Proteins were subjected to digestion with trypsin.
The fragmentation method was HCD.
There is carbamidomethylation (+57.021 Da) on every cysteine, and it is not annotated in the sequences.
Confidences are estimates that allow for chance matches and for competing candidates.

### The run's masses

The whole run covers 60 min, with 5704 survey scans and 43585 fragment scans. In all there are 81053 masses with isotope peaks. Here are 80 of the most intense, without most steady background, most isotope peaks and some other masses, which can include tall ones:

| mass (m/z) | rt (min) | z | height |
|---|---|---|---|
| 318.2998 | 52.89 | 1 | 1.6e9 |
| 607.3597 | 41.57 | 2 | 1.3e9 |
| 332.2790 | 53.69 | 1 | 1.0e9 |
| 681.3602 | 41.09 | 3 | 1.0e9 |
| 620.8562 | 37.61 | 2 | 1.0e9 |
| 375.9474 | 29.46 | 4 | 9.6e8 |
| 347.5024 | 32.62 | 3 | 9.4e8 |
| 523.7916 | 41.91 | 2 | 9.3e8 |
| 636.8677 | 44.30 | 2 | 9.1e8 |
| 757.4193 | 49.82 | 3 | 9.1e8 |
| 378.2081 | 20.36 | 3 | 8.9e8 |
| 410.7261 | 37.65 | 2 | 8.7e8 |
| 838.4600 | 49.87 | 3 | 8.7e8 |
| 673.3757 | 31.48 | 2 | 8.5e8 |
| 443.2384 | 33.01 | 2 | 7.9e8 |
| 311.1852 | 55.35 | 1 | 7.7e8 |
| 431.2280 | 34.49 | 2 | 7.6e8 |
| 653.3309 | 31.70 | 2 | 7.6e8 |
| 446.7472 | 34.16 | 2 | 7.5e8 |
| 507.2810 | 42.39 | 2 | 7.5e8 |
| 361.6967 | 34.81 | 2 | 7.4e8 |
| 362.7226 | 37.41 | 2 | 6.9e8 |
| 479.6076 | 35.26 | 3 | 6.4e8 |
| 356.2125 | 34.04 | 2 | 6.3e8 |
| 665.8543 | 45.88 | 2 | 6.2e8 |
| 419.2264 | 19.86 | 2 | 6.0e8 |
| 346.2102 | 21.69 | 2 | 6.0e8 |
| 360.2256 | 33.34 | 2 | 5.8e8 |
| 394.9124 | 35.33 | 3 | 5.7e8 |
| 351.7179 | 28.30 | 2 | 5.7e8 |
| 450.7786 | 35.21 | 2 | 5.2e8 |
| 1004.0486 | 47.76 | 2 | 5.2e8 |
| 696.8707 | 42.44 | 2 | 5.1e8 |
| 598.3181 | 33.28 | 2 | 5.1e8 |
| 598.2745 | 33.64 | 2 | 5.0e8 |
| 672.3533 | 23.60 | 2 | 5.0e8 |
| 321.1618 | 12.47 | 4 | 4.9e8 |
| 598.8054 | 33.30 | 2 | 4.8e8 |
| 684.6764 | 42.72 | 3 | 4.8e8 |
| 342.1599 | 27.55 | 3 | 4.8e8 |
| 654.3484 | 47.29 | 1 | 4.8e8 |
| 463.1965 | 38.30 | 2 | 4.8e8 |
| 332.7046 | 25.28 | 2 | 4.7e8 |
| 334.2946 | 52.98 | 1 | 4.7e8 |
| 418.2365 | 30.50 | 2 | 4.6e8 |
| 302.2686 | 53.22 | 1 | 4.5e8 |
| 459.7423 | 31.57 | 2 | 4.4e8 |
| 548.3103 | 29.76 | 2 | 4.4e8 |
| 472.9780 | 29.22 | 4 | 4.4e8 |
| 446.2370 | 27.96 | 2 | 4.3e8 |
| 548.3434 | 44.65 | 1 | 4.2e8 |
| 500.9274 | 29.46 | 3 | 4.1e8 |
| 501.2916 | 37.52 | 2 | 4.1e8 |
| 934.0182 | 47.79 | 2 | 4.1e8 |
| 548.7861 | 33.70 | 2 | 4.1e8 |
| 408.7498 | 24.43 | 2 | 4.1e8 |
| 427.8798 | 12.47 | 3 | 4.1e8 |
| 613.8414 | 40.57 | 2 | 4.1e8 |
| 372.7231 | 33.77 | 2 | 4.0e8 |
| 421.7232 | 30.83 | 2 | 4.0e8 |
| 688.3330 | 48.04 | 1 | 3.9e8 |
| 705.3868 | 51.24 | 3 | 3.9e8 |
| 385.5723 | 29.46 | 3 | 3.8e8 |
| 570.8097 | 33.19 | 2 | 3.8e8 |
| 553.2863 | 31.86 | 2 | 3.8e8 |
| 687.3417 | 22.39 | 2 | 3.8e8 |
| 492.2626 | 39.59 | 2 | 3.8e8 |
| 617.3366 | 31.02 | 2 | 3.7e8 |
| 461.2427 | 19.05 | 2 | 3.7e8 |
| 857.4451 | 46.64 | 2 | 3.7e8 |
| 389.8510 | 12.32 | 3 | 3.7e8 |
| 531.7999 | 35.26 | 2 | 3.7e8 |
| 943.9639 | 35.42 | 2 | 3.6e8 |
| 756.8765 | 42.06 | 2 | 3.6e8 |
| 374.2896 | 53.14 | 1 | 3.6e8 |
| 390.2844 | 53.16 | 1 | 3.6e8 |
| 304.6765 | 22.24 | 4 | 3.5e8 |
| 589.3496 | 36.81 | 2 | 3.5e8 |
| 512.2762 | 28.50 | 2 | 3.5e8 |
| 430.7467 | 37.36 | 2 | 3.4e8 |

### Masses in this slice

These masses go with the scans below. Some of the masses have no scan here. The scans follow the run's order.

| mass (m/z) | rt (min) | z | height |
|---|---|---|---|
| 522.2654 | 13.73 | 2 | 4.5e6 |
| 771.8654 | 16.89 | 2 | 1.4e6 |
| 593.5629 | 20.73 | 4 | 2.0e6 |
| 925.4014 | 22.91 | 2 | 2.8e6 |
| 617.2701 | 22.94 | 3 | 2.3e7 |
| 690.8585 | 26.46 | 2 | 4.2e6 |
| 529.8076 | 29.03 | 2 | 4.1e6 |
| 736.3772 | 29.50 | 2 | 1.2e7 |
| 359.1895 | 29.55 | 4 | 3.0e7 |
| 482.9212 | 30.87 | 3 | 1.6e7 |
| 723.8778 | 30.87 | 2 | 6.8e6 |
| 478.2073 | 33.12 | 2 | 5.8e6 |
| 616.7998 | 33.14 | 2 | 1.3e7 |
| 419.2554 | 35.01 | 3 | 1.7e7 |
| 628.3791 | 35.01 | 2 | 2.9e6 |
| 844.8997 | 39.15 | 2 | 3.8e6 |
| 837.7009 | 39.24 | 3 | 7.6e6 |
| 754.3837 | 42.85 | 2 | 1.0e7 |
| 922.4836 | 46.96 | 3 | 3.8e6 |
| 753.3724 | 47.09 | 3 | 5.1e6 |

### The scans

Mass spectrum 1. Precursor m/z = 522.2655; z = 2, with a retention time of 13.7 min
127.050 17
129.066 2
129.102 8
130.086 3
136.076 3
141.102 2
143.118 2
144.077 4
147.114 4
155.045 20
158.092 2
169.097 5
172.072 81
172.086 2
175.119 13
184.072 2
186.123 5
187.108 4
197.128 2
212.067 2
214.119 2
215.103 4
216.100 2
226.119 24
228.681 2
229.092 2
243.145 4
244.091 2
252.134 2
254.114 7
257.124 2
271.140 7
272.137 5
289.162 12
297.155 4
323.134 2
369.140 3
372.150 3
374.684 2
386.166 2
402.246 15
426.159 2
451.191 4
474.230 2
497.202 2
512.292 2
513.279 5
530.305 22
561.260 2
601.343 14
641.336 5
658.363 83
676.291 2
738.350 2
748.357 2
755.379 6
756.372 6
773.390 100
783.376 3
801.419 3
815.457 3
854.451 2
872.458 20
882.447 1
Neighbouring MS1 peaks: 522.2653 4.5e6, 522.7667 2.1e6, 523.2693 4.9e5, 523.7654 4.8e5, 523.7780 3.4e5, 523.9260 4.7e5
Assignment: GNVDGAQINR
Match probability: 0.99
Fragment matches:
127.050 17 ?
129.066 2 int. GA
129.102 8 ?
130.086 3 ?
136.076 3 ?
141.102 2 ?
143.118 2 ?
144.077 4 a2
147.114 4 ?
155.045 20 b2-NH3
158.092 2 y1-NH3
169.097 5 ?
172.072 81 b2
172.086 2 ?
175.119 13 y1
184.072 2 ?
186.123 5 int. NV-CO
187.108 4 int. VD-CO
197.128 2 ?
212.067 2 ?
214.119 2 int. NV
215.103 4 int. VD
216.100 2 ?
226.119 24 ?
228.681 2 ?
229.092 2 ?
243.145 4 a3
244.091 2 int. DGA
252.134 2 ?
254.114 7 b3-NH3
257.124 2 int. GAQ
271.140 7 b3
272.137 5 y2-NH3
289.162 12 y2
297.155 4 ?
323.134 2 ?
369.140 3 b4-NH3
372.150 3 int. DGAQ
374.684 2 ?
386.166 2 b4
402.246 15 y3
426.159 2 b5-NH3
451.191 4 ?
474.230 2 ?
497.202 2 b6-NH3
512.292 2 y4-H2O
513.279 5 y4-NH3
530.305 22 y4
561.260 2 ?
601.343 14 y5
641.336 5 y6-NH3
658.363 83 y6
676.291 2 ?
738.350 2 ?
748.357 2 ?
755.379 6 ?
756.372 6 ?
773.390 100 y7
783.376 3 ?
801.419 3 ?
815.457 3 ?
854.451 2 y8-H2O
872.458 20 y8
882.447 1 ?

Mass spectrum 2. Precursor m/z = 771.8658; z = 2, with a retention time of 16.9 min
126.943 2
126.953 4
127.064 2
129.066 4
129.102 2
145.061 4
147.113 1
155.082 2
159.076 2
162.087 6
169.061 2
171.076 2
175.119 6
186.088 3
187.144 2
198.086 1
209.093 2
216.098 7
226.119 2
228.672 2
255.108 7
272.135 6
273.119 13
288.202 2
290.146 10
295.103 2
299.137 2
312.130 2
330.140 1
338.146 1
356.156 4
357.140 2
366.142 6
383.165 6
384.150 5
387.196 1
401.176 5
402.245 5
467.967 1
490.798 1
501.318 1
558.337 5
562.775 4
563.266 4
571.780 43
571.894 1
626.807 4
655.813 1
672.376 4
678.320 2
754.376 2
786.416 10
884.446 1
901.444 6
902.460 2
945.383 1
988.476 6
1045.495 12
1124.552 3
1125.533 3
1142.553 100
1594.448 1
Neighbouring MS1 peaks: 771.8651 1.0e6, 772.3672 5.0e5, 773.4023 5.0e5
Assignment: GASGQPGSDNNGVNIR
Match probability: 0.99
Fragment matches:
126.943 2 ?
126.953 4 ?
127.064 2 ?
129.066 4 b2
129.102 2 ?
145.061 4 int. SG
147.113 1 ?
155.082 2 int. PG
159.076 2 int. AS
162.087 6 ?
169.061 2 ?
171.076 2 ?
175.119 6 y1
186.088 3 int. GQ
187.144 2 ?
198.086 1 b3-H2O
209.093 2 ?
216.098 7 b3
226.119 2 int. QP
228.672 2 ?
255.108 7 b4-H2O
272.135 6 ?
273.119 13 b4
288.202 2 y2
290.146 10 ?
295.103 2 ?
299.137 2 ?
312.130 2 ?
330.140 1 ?
338.146 1 ?
356.156 4 ?
357.140 2 int. PGSD
366.142 6 ?
383.165 6 b5-H2O
384.150 5 b5-NH3
387.196 1 ?
401.176 5 b5
402.245 5 y3
467.967 1 ?
490.798 1 ?
501.318 1 y4
558.337 5 y5
562.775 4 y11-H2O^2+
563.266 4 y11-NH3^2+
571.780 43 y11^2+
571.894 1 ?
626.807 4 y12-H2O^2+
655.813 1 y13-NH3^2+
672.376 4 y6
678.320 2 ?
754.376 2 ?
786.416 10 y7
884.446 1 ?
901.444 6 y8
902.460 2 ?
945.383 1 ?
988.476 6 y9
1045.495 12 y10
1124.552 3 y11-H2O
1125.533 3 y11-NH3
1142.553 100 y11
1594.448 1 ?

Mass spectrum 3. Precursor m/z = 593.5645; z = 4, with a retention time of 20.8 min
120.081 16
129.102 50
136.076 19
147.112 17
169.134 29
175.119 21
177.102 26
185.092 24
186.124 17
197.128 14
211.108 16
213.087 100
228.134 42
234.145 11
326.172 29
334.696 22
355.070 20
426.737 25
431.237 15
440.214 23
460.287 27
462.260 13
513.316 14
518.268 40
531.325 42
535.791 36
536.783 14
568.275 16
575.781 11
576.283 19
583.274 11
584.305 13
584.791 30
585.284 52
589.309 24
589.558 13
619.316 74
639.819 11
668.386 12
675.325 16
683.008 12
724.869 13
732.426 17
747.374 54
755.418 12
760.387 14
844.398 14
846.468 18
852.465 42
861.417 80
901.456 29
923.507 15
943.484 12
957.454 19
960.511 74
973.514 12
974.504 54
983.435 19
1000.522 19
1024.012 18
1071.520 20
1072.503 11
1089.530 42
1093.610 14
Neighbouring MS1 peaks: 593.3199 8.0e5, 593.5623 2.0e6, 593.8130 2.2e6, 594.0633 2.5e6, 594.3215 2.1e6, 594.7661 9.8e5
Assignment: KPVTEAQNCHLAVAPSHAVVSR
Match probability: 0.99
Fragment matches:
120.081 16 ?
129.102 50 ?
136.076 19 ?
147.112 17 ?
169.134 29 ?
175.119 21 y1
177.102 26 ?
185.092 24 ?
186.124 17 ?
197.128 14 ?
211.108 16 ?
213.087 100 ?
228.134 42 ?
234.145 11 ?
326.172 29 ?
334.696 22 y6^2+
355.070 20 ?
426.737 25 y8^2+
431.237 15 ?
440.214 23 ?
460.287 27 y4
462.260 13 y9^2+
513.316 14 y5-H2O
518.268 40 ?
531.325 42 y5
535.791 36 ?
536.783 14 ?
568.275 16 ?
575.781 11 ?
576.283 19 ?
583.274 11 b10^2+
584.305 13 ?
584.791 30 ?
585.284 52 ?
589.309 24 p-NH3^4+
589.558 13 p-NH3^4+ isotope
619.316 74 ?
639.819 11 b11^2+
668.386 12 y6
675.325 16 ?
683.008 12 y19^3+
724.869 13 b13^2+
732.426 17 ?
747.374 54 ?
755.418 12 y7
760.387 14 b14^2+
844.398 14 ?
846.468 18 ?
852.465 42 y8
861.417 80 ?
901.456 29 ?
923.507 15 y9
943.484 12 ?
957.454 19 ?
960.511 74 ?
973.514 12 ?
974.504 54 ?
983.435 19 ?
1000.522 19 ?
1024.012 18 y19^2+
1071.520 20 ?
1072.503 11 ?
1089.530 42 ?
1093.610 14 y11

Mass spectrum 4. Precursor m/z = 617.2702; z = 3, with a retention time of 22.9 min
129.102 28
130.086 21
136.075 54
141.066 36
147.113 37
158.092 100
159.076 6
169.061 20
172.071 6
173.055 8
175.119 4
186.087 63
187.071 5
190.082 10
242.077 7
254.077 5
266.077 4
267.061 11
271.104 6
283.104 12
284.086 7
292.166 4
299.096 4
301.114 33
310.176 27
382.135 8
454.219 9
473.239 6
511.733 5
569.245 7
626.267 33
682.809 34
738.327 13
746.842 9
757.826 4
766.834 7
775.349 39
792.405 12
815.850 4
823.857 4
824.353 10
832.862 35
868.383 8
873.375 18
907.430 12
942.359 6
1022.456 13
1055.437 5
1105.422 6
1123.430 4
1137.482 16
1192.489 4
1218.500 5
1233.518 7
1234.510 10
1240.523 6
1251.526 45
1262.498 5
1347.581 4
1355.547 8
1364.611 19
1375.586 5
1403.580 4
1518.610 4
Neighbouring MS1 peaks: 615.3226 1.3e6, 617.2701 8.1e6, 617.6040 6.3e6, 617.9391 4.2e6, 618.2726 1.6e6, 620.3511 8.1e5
Assignment: NADGQINDDDRYYYK
Match probability: 0.99
Fragment matches:
129.102 28 y1-H2O
130.086 21 y1-NH3
136.075 54 imm Y
141.066 36 ?
147.113 37 y1
158.092 100 a2
159.076 6 int. AD-CO
169.061 20 b2-NH3
172.071 6 ?
173.055 8 int. DG
175.119 4 ?
186.087 63 b2
187.071 5 int. AD
190.082 10 ?
242.077 7 ?
254.077 5 ?
266.077 4 ?
267.061 11 ?
271.104 6 ?
283.104 12 b3-H2O
284.086 7 b3-NH3
292.166 4 y2-H2O
299.096 4 ?
301.114 33 b3
310.176 27 y2
382.135 8 ?
454.219 9 y6^2+
473.239 6 y3
511.733 5 y7^2+
569.245 7 y8^2+
626.267 33 y9^2+
682.809 34 y10^2+
738.327 13 y11-NH3^2+
746.842 9 y11^2+
757.826 4 ?
766.834 7 y12-NH3^2+
775.349 39 y12^2+
792.405 12 y5
815.850 4 ?
823.857 4 y13-H2O^2+
824.353 10 y13-NH3^2+
832.862 35 y13^2+
868.383 8 y14^2+
873.375 18 ?
907.430 12 y6
942.359 6 ?
1022.456 13 y7
1055.437 5 ?
1105.422 6 ?
1123.430 4 ?
1137.482 16 y8
1192.489 4 ?
1218.500 5 ?
1233.518 7 y9-H2O
1234.510 10 y9-NH3
1240.523 6 ?
1251.526 45 y9
1262.498 5 ?
1347.581 4 y10-NH3
1355.547 8 ?
1364.611 19 y10
1375.586 5 ?
1403.580 4 ?
1518.610 4 ?

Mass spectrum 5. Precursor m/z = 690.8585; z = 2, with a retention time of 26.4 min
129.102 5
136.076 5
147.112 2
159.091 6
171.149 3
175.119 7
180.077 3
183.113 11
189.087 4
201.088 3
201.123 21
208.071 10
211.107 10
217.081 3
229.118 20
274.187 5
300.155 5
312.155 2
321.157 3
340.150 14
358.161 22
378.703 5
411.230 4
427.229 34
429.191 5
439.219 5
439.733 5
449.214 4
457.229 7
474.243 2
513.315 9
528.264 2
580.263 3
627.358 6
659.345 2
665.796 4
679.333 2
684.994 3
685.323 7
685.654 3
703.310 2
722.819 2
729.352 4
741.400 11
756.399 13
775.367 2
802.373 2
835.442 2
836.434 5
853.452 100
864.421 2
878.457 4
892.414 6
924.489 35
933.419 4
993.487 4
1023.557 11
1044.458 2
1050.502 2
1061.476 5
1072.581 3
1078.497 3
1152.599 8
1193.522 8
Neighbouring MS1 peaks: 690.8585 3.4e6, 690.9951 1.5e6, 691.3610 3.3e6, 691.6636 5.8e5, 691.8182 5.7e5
Assignment: EVEVAPPQAGEVR
Match probability: 0.99
Fragment matches:
129.102 5 ?
136.076 5 ?
147.112 2 ?
159.091 6 ?
171.149 3 ?
175.119 7 y1
180.077 3 ?
183.113 11 ?
189.087 4 ?
201.088 3 ?
201.123 21 a2
208.071 10 ?
211.107 10 b2-H2O
217.081 3 ?
229.118 20 b2
274.187 5 y2
300.155 5 int. EVA
312.155 2 ?
321.157 3 ?
340.150 14 b3-H2O
358.161 22 b3
378.703 5 y7^2+
411.230 4 ?
427.229 34 y8^2+
429.191 5 ?
439.219 5 b4-H2O
439.733 5 ?
449.214 4 ?
457.229 7 b4
474.243 2 ?
513.315 9 ?
528.264 2 b5
580.263 3 ?
627.358 6 ?
659.345 2 y6
665.796 4 ?
679.333 2 ?
684.994 3 ?
685.323 7 ?
685.654 3 ?
703.310 2 ?
722.819 2 ?
729.352 4 ?
741.400 11 ?
756.399 13 y7
775.367 2 ?
802.373 2 ?
835.442 2 y8-H2O
836.434 5 ?
853.452 100 y8
864.421 2 ?
878.457 4 ?
892.414 6 ?
924.489 35 y9
933.419 4 ?
993.487 4 ?
1023.557 11 y10
1044.458 2 ?
1050.502 2 ?
1061.476 5 ?
1072.581 3 ?
1078.497 3 ?
1152.599 8 y11
1193.522 8 ?

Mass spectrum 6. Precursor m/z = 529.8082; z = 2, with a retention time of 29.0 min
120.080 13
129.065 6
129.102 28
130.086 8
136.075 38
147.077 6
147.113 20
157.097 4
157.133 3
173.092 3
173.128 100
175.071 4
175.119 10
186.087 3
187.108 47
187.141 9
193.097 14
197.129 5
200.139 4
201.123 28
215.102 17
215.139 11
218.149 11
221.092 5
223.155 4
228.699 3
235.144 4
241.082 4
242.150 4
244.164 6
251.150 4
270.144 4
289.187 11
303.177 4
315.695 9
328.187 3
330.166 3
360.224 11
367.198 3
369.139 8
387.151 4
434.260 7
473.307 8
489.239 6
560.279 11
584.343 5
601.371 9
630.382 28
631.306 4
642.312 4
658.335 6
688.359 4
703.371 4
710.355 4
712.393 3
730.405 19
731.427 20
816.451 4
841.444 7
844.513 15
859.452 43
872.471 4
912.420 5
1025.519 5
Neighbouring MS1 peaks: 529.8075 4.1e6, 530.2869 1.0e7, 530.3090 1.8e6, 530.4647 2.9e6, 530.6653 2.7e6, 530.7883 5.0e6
Assignment: DVITPVSTVK
Match probability: 0.99
Fragment matches:
120.080 13 ?
129.065 6 ?
129.102 28 y1-H2O
130.086 8 y1-NH3
136.075 38 ?
147.077 6 ?
147.113 20 y1
157.097 4 ?
157.133 3 ?
173.092 3 ?
173.128 100 ?
175.071 4 ?
175.119 10 ?
186.087 3 ?
187.108 47 a2
187.141 9 ?
193.097 14 ?
197.129 5 ?
200.139 4 ?
201.123 28 ?
215.102 17 b2
215.139 11 ?
218.149 11 ?
221.092 5 ?
223.155 4 ?
228.699 3 ?
235.144 4 ?
241.082 4 ?
242.150 4 ?
244.164 6 ?
251.150 4 ?
270.144 4 ?
289.187 11 ?
303.177 4 ?
315.695 9 y6^2+
328.187 3 b3
330.166 3 ?
360.224 11 ?
367.198 3 ?
369.139 8 ?
387.151 4 ?
434.260 7 y4
473.307 8 ?
489.239 6 ?
560.279 11 ?
584.343 5 ?
601.371 9 ?
630.382 28 y6
631.306 4 ?
642.312 4 ?
658.335 6 ?
688.359 4 ?
703.371 4 ?
710.355 4 ?
712.393 3 b7
730.405 19 ?
731.427 20 y7
816.451 4 ?
841.444 7 ?
844.513 15 y8
859.452 43 ?
872.471 4 ?
912.420 5 ?
1025.519 5 ?

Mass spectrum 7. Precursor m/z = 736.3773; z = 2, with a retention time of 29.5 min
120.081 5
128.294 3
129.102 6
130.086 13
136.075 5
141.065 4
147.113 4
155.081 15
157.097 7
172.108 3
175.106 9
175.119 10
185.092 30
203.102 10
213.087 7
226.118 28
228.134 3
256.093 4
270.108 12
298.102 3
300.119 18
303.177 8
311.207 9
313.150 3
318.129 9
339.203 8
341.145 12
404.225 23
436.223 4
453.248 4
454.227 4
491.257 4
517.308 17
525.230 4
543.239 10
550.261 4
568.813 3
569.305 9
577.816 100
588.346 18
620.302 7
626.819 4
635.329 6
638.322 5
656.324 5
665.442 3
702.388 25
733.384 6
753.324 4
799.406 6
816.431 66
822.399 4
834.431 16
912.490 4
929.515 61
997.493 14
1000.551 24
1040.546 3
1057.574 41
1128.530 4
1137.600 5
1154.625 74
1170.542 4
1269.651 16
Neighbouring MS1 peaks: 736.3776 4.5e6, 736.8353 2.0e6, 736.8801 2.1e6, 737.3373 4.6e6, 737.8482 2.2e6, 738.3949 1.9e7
Assignment: TTDPGALNNALTQR
Match probability: 0.99
Fragment matches:
120.081 5 ?
128.294 3 ?
129.102 6 ?
130.086 13 ?
136.075 5 ?
141.065 4 ?
147.113 4 ?
155.081 15 int. PG
157.097 7 ?
172.108 3 ?
175.106 9 a2
175.119 10 y1
185.092 30 b2-H2O
203.102 10 b2
213.087 7 int. DP
226.118 28 int. PGA
228.134 3 int. LN
256.093 4 ?
270.108 12 int. DPG
298.102 3 ?
300.119 18 b3-H2O
303.177 8 y2
311.207 9 ?
313.150 3 ?
318.129 9 b3
339.203 8 int. PGAL
341.145 12 int. DPGA
404.225 23 y3
436.223 4 ?
453.248 4 int. PGALN
454.227 4 ?
491.257 4 ?
517.308 17 y4
525.230 4 b6-H2O
543.239 10 b6
550.261 4 ?
568.813 3 y11-H2O^2+
569.305 9 y11-NH3^2+
577.816 100 y11^2+
588.346 18 y5
620.302 7 ?
626.819 4 y12-NH3^2+
635.329 6 y12^2+
638.322 5 ?
656.324 5 b7
665.442 3 ?
702.388 25 y6
733.384 6 ?
753.324 4 ?
799.406 6 y7-NH3
816.431 66 y7
822.399 4 ?
834.431 16 ?
912.490 4 y8-NH3
929.515 61 y8
997.493 14 ?
1000.551 24 y9
1040.546 3 y10-NH3
1057.574 41 y10
1128.530 4 ?
1137.600 5 y11-NH3
1154.625 74 y11
1170.542 4 ?
1269.651 16 y12

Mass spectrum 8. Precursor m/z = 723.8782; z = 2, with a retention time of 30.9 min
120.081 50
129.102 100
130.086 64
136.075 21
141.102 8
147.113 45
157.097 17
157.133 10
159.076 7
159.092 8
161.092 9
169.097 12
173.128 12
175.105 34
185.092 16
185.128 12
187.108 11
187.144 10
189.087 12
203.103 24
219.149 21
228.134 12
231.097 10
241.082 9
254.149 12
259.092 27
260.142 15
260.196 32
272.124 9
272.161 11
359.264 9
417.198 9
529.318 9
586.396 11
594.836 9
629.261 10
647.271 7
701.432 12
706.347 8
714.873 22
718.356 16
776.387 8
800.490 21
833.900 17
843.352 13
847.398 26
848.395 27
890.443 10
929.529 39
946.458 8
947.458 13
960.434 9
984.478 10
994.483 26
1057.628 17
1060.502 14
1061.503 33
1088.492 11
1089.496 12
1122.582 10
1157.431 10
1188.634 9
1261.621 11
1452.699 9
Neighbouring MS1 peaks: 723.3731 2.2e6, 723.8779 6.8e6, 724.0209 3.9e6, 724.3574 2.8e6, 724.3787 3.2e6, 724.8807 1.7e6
Assignment: EEMKEVDVQVLK
Match probability: 0.99
Fragment matches:
120.081 50 ?
129.102 100 y1-H2O
130.086 64 y1-NH3
136.075 21 ?
141.102 8 ?
147.113 45 y1
157.097 17 ?
157.133 10 ?
159.076 7 ?
159.092 8 ?
161.092 9 ?
169.097 12 ?
173.128 12 ?
175.105 34 ?
185.092 16 ?
185.128 12 ?
187.108 11 ?
187.144 10 ?
189.087 12 ?
203.103 24 ?
219.149 21 ?
228.134 12 ?
231.097 10 a2
241.082 9 b2-H2O
254.149 12 ?
259.092 27 b2
260.142 15 ?
260.196 32 y2
272.124 9 ?
272.161 11 ?
359.264 9 y3
417.198 9 ?
529.318 9 y9^2+
586.396 11 y5
594.836 9 y10^2+
629.261 10 b5-H2O
647.271 7 b5
701.432 12 ?
706.347 8 ?
714.873 22 p-H2O^2+
718.356 16 ?
776.387 8 ?
800.490 21 y7
833.900 17 ?
843.352 13 b7-H2O
847.398 26 ?
848.395 27 ?
890.443 10 ?
929.529 39 y8
946.458 8 ?
947.458 13 ?
960.434 9 b8
984.478 10 ?
994.483 26 ?
1057.628 17 y9
1060.502 14 a9
1061.503 33 ?
1088.492 11 b9
1089.496 12 b9 isotope
1122.582 10 ?
1157.431 10 ?
1188.634 9 ?
1261.621 11 ?
1452.699 9 ?

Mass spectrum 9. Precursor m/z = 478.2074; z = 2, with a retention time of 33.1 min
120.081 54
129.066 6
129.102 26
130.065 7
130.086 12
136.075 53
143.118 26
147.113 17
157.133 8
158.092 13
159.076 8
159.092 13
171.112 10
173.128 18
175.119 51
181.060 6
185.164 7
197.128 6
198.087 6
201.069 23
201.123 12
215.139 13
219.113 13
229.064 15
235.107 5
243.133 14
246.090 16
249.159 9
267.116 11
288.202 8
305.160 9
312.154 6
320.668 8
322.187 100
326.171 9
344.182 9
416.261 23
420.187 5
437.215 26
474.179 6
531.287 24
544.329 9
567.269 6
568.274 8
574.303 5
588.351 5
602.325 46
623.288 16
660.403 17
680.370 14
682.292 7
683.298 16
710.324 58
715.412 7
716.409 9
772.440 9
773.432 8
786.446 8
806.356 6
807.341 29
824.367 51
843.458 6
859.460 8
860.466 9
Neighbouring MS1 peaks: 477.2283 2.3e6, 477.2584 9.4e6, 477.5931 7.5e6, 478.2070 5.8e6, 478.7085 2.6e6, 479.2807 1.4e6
Assignment: MNSWDFR
Match probability: 0.99
Fragment matches:
120.081 54 imm F
129.066 6 ?
129.102 26 ?
130.065 7 ?
130.086 12 ?
136.075 53 ?
143.118 26 ?
147.113 17 ?
157.133 8 ?
158.092 13 y1-NH3
159.076 8 ?
159.092 13 imm W
171.112 10 ?
173.128 18 ?
175.119 51 y1
181.060 6 ?
185.164 7 ?
197.128 6 ?
198.087 6 ?
201.069 23 ?
201.123 12 ?
215.139 13 ?
219.113 13 ?
229.064 15 b2-NH3
235.107 5 ?
243.133 14 ?
246.090 16 b2
249.159 9 ?
267.116 11 ?
288.202 8 ?
305.160 9 y2-NH3
312.154 6 ?
320.668 8 ?
322.187 100 y2
326.171 9 ?
344.182 9 ?
416.261 23 ?
420.187 5 y3-NH3
437.215 26 y3
474.179 6 ?
531.287 24 ?
544.329 9 ?
567.269 6 ?
568.274 8 ?
574.303 5 ?
588.351 5 ?
602.325 46 ?
623.288 16 y4
660.403 17 ?
680.370 14 ?
682.292 7 ?
683.298 16 ?
710.324 58 y5
715.412 7 ?
716.409 9 ?
772.440 9 ?
773.432 8 ?
786.446 8 ?
806.356 6 y6-H2O
807.341 29 y6-NH3
824.367 51 y6
843.458 6 ?
859.460 8 ?
860.466 9 ?

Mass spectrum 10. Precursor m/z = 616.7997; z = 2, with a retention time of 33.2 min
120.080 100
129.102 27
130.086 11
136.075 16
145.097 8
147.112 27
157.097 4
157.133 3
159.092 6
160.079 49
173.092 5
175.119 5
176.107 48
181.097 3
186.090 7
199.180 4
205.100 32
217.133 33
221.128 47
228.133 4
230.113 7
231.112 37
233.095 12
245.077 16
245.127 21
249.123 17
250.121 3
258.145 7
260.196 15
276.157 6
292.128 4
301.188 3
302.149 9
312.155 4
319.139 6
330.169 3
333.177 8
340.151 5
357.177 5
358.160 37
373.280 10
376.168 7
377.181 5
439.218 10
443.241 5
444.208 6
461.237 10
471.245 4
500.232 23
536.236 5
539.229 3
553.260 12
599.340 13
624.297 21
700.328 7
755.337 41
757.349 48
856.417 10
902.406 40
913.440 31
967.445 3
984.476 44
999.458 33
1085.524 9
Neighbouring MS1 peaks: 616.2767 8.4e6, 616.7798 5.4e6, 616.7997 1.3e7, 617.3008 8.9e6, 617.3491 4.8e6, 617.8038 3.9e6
Assignment: FTAGVGFNYEK
Match probability: 0.99
Fragment matches:
120.080 100 imm F
129.102 27 y1-H2O
130.086 11 y1-NH3
136.075 16 imm Y
145.097 8 int. TA-CO
147.112 27 y1
157.097 4 int. GV
157.133 3 ?
159.092 6 ?
160.079 49 ?
173.092 5 int. TA
175.119 5 ?
176.107 48 ?
181.097 3 ?
186.090 7 ?
199.180 4 ?
205.100 32 ?
217.133 33 ?
221.128 47 a2
228.133 4 int. AGV
230.113 7 int. TAG
231.112 37 b2-H2O
233.095 12 ?
245.077 16 ?
245.127 21 ?
249.123 17 b2
250.121 3 ?
258.145 7 y2-H2O
260.196 15 ?
276.157 6 y2
292.128 4 ?
301.188 3 ?
302.149 9 b3-H2O
312.155 4 ?
319.139 6 int. GFN
330.169 3 ?
333.177 8 ?
340.151 5 ?
357.177 5 ?
358.160 37 ?
373.280 10 ?
376.168 7 ?
377.181 5 b4
439.218 10 y3
443.241 5 ?
444.208 6 ?
461.237 10 ?
471.245 4 ?
500.232 23 ?
536.236 5 y4-NH3
539.229 3 ?
553.260 12 y4
599.340 13 ?
624.297 21 ?
700.328 7 y5
755.337 41 ?
757.349 48 y6
856.417 10 y7
902.406 40 ?
913.440 31 y8
967.445 3 y9-NH3
984.476 44 y9
999.458 33 ?
1085.524 9 y10

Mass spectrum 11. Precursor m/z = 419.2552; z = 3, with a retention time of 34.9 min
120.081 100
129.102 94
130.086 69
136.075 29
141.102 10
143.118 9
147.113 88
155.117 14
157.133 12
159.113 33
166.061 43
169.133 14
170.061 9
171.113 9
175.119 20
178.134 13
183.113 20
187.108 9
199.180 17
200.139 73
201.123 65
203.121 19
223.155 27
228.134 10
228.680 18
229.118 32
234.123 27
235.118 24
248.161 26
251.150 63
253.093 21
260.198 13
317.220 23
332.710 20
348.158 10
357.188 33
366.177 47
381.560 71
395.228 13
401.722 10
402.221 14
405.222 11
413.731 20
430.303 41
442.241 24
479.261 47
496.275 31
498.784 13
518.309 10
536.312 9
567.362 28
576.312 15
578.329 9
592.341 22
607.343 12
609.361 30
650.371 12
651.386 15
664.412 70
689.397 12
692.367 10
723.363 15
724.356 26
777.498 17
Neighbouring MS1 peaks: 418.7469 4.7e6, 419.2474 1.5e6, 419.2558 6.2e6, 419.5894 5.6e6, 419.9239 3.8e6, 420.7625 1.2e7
Assignment: LHDILPHLGIK
Match probability: 0.99
Fragment matches:
120.081 100 ?
129.102 94 y1-H2O
130.086 69 y1-NH3
136.075 29 ?
141.102 10 ?
143.118 9 ?
147.113 88 y1
155.117 14 ?
157.133 12 ?
159.113 33 y3^2+
166.061 43 ?
169.133 14 ?
170.061 9 ?
171.113 9 ?
175.119 20 ?
178.134 13 ?
183.113 20 ?
187.108 9 ?
199.180 17 ?
200.139 73 ?
201.123 65 ?
203.121 19 ?
223.155 27 a2
228.134 10 ?
228.680 18 ?
229.118 32 ?
234.123 27 ?
235.118 24 ?
248.161 26 ?
251.150 63 b2
253.093 21 ?
260.198 13 y2
317.220 23 y3
332.710 20 y6^2+
348.158 10 ?
357.188 33 ?
366.177 47 b3
381.560 71 y10^3+
395.228 13 ?
401.722 10 ?
402.221 14 ?
405.222 11 int. PHLG
413.731 20 b7^2+
430.303 41 y4
442.241 24 ?
479.261 47 b4
496.275 31 ?
498.784 13 b9^2+
518.309 10 int. PHLGI
536.312 9 ?
567.362 28 y5
576.312 15 ?
578.329 9 ?
592.341 22 b5
607.343 12 ?
609.361 30 ?
650.371 12 ?
651.386 15 ?
664.412 70 y6
689.397 12 b6
692.367 10 ?
723.363 15 ?
724.356 26 ?
777.498 17 y7

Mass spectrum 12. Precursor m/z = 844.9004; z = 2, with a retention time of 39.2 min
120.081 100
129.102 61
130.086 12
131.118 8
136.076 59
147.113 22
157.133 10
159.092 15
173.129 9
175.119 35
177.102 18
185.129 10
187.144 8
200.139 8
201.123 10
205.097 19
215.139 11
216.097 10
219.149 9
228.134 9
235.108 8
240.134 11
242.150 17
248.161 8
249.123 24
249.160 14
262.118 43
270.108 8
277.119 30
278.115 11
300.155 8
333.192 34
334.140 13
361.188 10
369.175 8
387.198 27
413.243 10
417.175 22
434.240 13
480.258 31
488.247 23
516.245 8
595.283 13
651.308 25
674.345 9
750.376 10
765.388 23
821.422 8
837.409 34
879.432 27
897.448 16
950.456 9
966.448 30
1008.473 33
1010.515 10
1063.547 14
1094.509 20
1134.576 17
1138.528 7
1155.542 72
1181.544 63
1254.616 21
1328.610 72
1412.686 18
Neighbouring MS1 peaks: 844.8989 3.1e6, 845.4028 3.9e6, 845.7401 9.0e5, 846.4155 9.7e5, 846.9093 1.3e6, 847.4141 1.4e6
Assignment: FEGTVFENGIDAAYR
Match probability: 0.99
Fragment matches:
120.081 100 imm F
129.102 61 ?
130.086 12 ?
131.118 8 ?
136.076 59 imm Y
147.113 22 ?
157.133 10 ?
159.092 15 ?
173.129 9 int. TV-CO
175.119 35 y1
177.102 18 ?
185.129 10 ?
187.144 8 ?
200.139 8 ?
201.123 10 int. TV
205.097 19 ?
215.139 11 ?
216.097 10 ?
219.149 9 ?
228.134 9 ?
235.108 8 int. AY
240.134 11 ?
242.150 17 ?
248.161 8 ?
249.123 24 a2
249.160 14 ?
262.118 43 ?
270.108 8 ?
277.119 30 b2
278.115 11 ?
300.155 8 int. IDA
333.192 34 ?
334.140 13 b3
361.188 10 ?
369.175 8 ?
387.198 27 ?
413.243 10 ?
417.175 22 b4-H2O
434.240 13 ?
480.258 31 y4
488.247 23 ?
516.245 8 b5-H2O
595.283 13 y5
651.308 25 ?
674.345 9 ?
750.376 10 ?
765.388 23 y7
821.422 8 ?
837.409 34 ?
879.432 27 y8
897.448 16 ?
950.456 9 ?
966.448 30 ?
1008.473 33 y9
1010.515 10 ?
1063.547 14 ?
1094.509 20 b10
1134.576 17 ?
1138.528 7 ?
1155.542 72 y10
1181.544 63 ?
1254.616 21 y11
1328.610 72 ?
1412.686 18 y13

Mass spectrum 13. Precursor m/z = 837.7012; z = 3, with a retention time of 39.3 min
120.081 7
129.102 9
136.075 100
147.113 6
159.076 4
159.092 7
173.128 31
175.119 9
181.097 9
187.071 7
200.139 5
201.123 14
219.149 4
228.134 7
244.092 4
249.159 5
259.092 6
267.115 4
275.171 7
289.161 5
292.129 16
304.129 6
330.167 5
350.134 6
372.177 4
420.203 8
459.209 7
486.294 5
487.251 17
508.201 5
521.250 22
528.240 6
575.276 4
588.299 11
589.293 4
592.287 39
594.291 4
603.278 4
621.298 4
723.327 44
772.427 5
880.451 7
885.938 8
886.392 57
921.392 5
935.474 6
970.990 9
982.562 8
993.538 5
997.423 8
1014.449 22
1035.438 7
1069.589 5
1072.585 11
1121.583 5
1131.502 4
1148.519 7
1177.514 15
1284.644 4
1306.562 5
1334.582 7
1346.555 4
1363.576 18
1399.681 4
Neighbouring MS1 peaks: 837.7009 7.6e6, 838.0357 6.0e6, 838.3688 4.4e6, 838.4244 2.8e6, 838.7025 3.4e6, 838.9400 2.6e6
Assignment: ASYGELGNENIGEYQYMATMNR
Match probability: 0.99
Fragment matches:
120.081 7 ?
129.102 9 ?
136.075 100 imm Y
147.113 6 ?
159.076 4 b2
159.092 7 ?
173.128 31 ?
175.119 9 y1
181.097 9 ?
187.071 7 int. GE
200.139 5 int. NI-CO
201.123 14 ?
219.149 4 ?
228.134 7 int. NI
244.092 4 int. NE
249.159 5 ?
259.092 6 ?
267.115 4 ?
275.171 7 ?
289.161 5 y2
292.129 16 int. YQ
304.129 6 b3-H2O
330.167 5 ?
350.134 6 int. YGE
372.177 4 ?
420.203 8 y3
459.209 7 ?
486.294 5 ?
487.251 17 ?
508.201 5 b5
521.250 22 y4
528.240 6 ?
575.276 4 ?
588.299 11 ?
589.293 4 ?
592.287 39 y5
594.291 4 ?
603.278 4 b6-H2O
621.298 4 ?
723.327 44 y6
772.427 5 ?
880.451 7 ?
885.938 8 ?
886.392 57 y7
921.392 5 b9
935.474 6 ?
970.990 9 ?
982.562 8 ?
993.538 5 ?
997.423 8 y8-NH3
1014.449 22 y8
1035.438 7 b10
1069.589 5 ?
1072.585 11 ?
1121.583 5 ?
1131.502 4 b11-NH3
1148.519 7 b11
1177.514 15 y9
1284.644 4 ?
1306.562 5 y10
1334.582 7 b13
1346.555 4 y11-NH3
1363.576 18 y11
1399.681 4 ?

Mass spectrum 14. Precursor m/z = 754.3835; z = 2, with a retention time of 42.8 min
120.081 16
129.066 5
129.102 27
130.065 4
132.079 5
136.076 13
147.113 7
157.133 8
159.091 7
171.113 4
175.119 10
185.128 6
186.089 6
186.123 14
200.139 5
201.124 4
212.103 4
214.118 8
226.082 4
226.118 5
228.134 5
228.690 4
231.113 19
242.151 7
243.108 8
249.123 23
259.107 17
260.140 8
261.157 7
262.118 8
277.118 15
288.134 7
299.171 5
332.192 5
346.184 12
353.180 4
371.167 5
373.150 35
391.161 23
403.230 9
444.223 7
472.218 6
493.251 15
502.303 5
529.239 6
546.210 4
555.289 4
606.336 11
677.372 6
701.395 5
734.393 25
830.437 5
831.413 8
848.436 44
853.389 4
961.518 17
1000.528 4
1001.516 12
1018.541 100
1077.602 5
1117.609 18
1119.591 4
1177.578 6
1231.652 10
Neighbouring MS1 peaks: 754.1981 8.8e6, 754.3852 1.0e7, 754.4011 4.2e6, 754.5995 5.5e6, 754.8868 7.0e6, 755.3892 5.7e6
Assignment: EFNVGLNGALFGNR
Match probability: 0.99
Fragment matches:
120.081 16 imm F
129.066 5 int. GA
129.102 27 ?
130.065 4 ?
132.079 5 ?
136.076 13 ?
147.113 7 ?
157.133 8 int. AL-CO
159.091 7 ?
171.113 4 int. GL
175.119 10 y1
185.128 6 int. AL
186.089 6 ?
186.123 14 int. NV-CO
200.139 5 int. LN-CO
201.124 4 ?
212.103 4 ?
214.118 8 int. NV
226.082 4 ?
226.118 5 ?
228.134 5 int. LN
228.690 4 ?
231.113 19 ?
242.151 7 int. GAL
243.108 8 int. NGA
249.123 23 a2
259.107 17 b2-H2O
260.140 8 ?
261.157 7 ?
262.118 8 int. FN
277.118 15 b2
288.134 7 ?
299.171 5 ?
332.192 5 ?
346.184 12 y3
353.180 4 ?
371.167 5 ?
373.150 35 b3-H2O
391.161 23 b3
403.230 9 ?
444.223 7 ?
472.218 6 b4-H2O
493.251 15 y4
502.303 5 ?
529.239 6 b5-H2O
546.210 4 ?
555.289 4 ?
606.336 11 y5
677.372 6 y6
701.395 5 ?
734.393 25 y7
830.437 5 ?
831.413 8 ?
848.436 44 y8
853.389 4 ?
961.518 17 y9
1000.528 4 ?
1001.516 12 y10-NH3
1018.541 100 y10
1077.602 5 ?
1117.609 18 y11
1119.591 4 ?
1177.578 6 ?
1231.652 10 y12

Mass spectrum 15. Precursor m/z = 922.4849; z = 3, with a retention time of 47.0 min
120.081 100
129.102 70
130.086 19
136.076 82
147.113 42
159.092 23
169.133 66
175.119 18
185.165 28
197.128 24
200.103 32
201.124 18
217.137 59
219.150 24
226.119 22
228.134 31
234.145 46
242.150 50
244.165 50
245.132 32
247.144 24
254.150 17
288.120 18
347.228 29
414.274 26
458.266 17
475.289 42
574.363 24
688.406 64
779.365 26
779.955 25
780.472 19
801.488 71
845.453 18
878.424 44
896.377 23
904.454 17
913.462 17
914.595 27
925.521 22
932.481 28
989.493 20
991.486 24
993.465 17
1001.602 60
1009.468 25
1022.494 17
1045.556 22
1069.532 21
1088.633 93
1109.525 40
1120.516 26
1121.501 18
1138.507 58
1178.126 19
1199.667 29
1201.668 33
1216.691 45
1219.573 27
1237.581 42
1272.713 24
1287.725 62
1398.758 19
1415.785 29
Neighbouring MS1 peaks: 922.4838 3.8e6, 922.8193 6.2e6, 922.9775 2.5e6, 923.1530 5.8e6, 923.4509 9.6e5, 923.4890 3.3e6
Assignment: LMSEAGGSYLEVIQAQSSLLNVQLSK
Match probability: 0.99
Fragment matches:
120.081 100 ?
129.102 70 y1-H2O
130.086 19 y1-NH3
136.076 82 imm Y
147.113 42 y1
159.092 23 ?
169.133 66 ?
175.119 18 ?
185.165 28 ?
197.128 24 ?
200.103 32 int. QA
201.124 18 int. SL
217.137 59 a2
219.150 24 ?
226.119 22 ?
228.134 31 int. LN
234.145 46 y2
242.150 50 int. IQ
244.165 50 ?
245.132 32 b2
247.144 24 ?
254.150 17 ?
288.120 18 int. SEA
347.228 29 y3
414.274 26 ?
458.266 17 y4-NH3
475.289 42 y4
574.363 24 y5
688.406 64 y6
779.365 26 ?
779.955 25 ?
780.472 19 ?
801.488 71 y7
845.453 18 ?
878.424 44 ?
896.377 23 b9
904.454 17 ?
913.462 17 ?
914.595 27 ?
925.521 22 ?
932.481 28 ?
989.493 20 ?
991.486 24 ?
993.465 17 ?
1001.602 60 y9
1009.468 25 b10
1022.494 17 ?
1045.556 22 ?
1069.532 21 ?
1088.633 93 y10
1109.525 40 ?
1120.516 26 ?
1121.501 18 ?
1138.507 58 b11
1178.126 19 ?
1199.667 29 y11-NH3
1201.668 33 ?
1216.691 45 y11
1219.573 27 b12-H2O
1237.581 42 b12
1272.713 24 ?
1287.725 62 y12
1398.758 19 y13-NH3
1415.785 29 y13

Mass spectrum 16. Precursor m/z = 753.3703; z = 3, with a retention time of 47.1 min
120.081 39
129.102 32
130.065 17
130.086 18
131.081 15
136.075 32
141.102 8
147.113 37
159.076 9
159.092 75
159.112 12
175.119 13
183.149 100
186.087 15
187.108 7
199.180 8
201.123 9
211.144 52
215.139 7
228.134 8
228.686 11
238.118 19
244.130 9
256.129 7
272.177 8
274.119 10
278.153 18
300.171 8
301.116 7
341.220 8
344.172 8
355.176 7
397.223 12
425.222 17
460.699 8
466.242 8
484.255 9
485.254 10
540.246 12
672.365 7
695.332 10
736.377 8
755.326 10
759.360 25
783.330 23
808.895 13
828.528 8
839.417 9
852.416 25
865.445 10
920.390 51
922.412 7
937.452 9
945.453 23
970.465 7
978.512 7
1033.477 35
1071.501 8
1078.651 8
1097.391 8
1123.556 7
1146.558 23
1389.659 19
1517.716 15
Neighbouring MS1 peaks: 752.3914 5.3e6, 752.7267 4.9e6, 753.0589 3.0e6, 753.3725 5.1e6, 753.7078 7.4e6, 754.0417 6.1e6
Assignment: GTPLWSVGAGWLIHNEDFMK
Match probability: 0.99
Fragment matches:
120.081 39 imm F
129.102 32 y1-H2O
130.065 17 ?
130.086 18 y1-NH3
131.081 15 a2
136.075 32 ?
141.102 8 ?
147.113 37 y1
159.076 9 b2
159.092 75 imm W
159.112 12 int. SV-CO
175.119 13 ?
183.149 100 int. PL-CO
186.087 15 int. GAG
187.108 7 int. SV
199.180 8 ?
201.123 9 ?
211.144 52 int. PL
215.139 7 ?
228.134 8 a3
228.686 11 ?
238.118 19 b3-H2O
244.130 9 int. SVG
256.129 7 b3
272.177 8 int. LW-CO
274.119 10 int. WS
278.153 18 y2
300.171 8 int. LW
301.116 7 ?
341.220 8 ?
344.172 8 ?
355.176 7 ?
397.223 12 int. PLW
425.222 17 y3
460.699 8 y7^2+
466.242 8 ?
484.255 9 int. PLWS
485.254 10 ?
540.246 12 y4
672.365 7 ?
695.332 10 y11^2+
736.377 8 ?
755.326 10 ?
759.360 25 y13^2+
783.330 23 y6
808.895 13 y14^2+
828.528 8 ?
839.417 9 ?
852.416 25 y15^2+
865.445 10 ?
920.390 51 y7
922.412 7 ?
937.452 9 ?
945.453 23 y16^2+
970.465 7 ?
978.512 7 ?
1033.477 35 y8
1071.501 8 ?
1078.651 8 ?
1097.391 8 ?
1123.556 7 ?
1146.558 23 y9
1389.659 19 y11
1517.716 15 y13

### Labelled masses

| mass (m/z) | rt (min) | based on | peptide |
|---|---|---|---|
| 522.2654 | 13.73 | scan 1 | GNVDGAQINR |
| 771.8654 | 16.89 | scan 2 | GASGQPGSDNNGVNIR |
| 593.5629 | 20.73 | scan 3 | KPVTEAQNCHLAVAPSHAVVSR |
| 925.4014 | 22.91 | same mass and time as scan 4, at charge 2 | NADGQINDDDRYYYK |
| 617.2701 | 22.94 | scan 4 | NADGQINDDDRYYYK |
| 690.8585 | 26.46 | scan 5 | EVEVAPPQAGEVR |
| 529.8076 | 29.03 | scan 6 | DVITPVSTVK |
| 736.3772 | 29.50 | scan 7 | TTDPGALNNALTQR |
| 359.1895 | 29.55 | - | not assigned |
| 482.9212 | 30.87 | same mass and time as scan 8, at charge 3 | EEMKEVDVQVLK |
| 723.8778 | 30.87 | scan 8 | EEMKEVDVQVLK |
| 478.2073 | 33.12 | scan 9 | MNSWDFR |
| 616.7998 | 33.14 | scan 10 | FTAGVGFNYEK |
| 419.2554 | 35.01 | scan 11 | LHDILPHLGIK |
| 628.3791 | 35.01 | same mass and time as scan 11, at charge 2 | LHDILPHLGIK |
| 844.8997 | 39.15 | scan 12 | FEGTVFENGIDAAYR |
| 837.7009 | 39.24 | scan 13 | ASYGELGNENIGEYQYMATMNR |
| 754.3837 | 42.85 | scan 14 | EFNVGLNGALFGNR |
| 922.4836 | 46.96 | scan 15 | LMSEAGGSYLEVIQAQSSLLNVQLSK |
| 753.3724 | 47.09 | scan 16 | GTPLWSVGAGWLIHNEDFMK |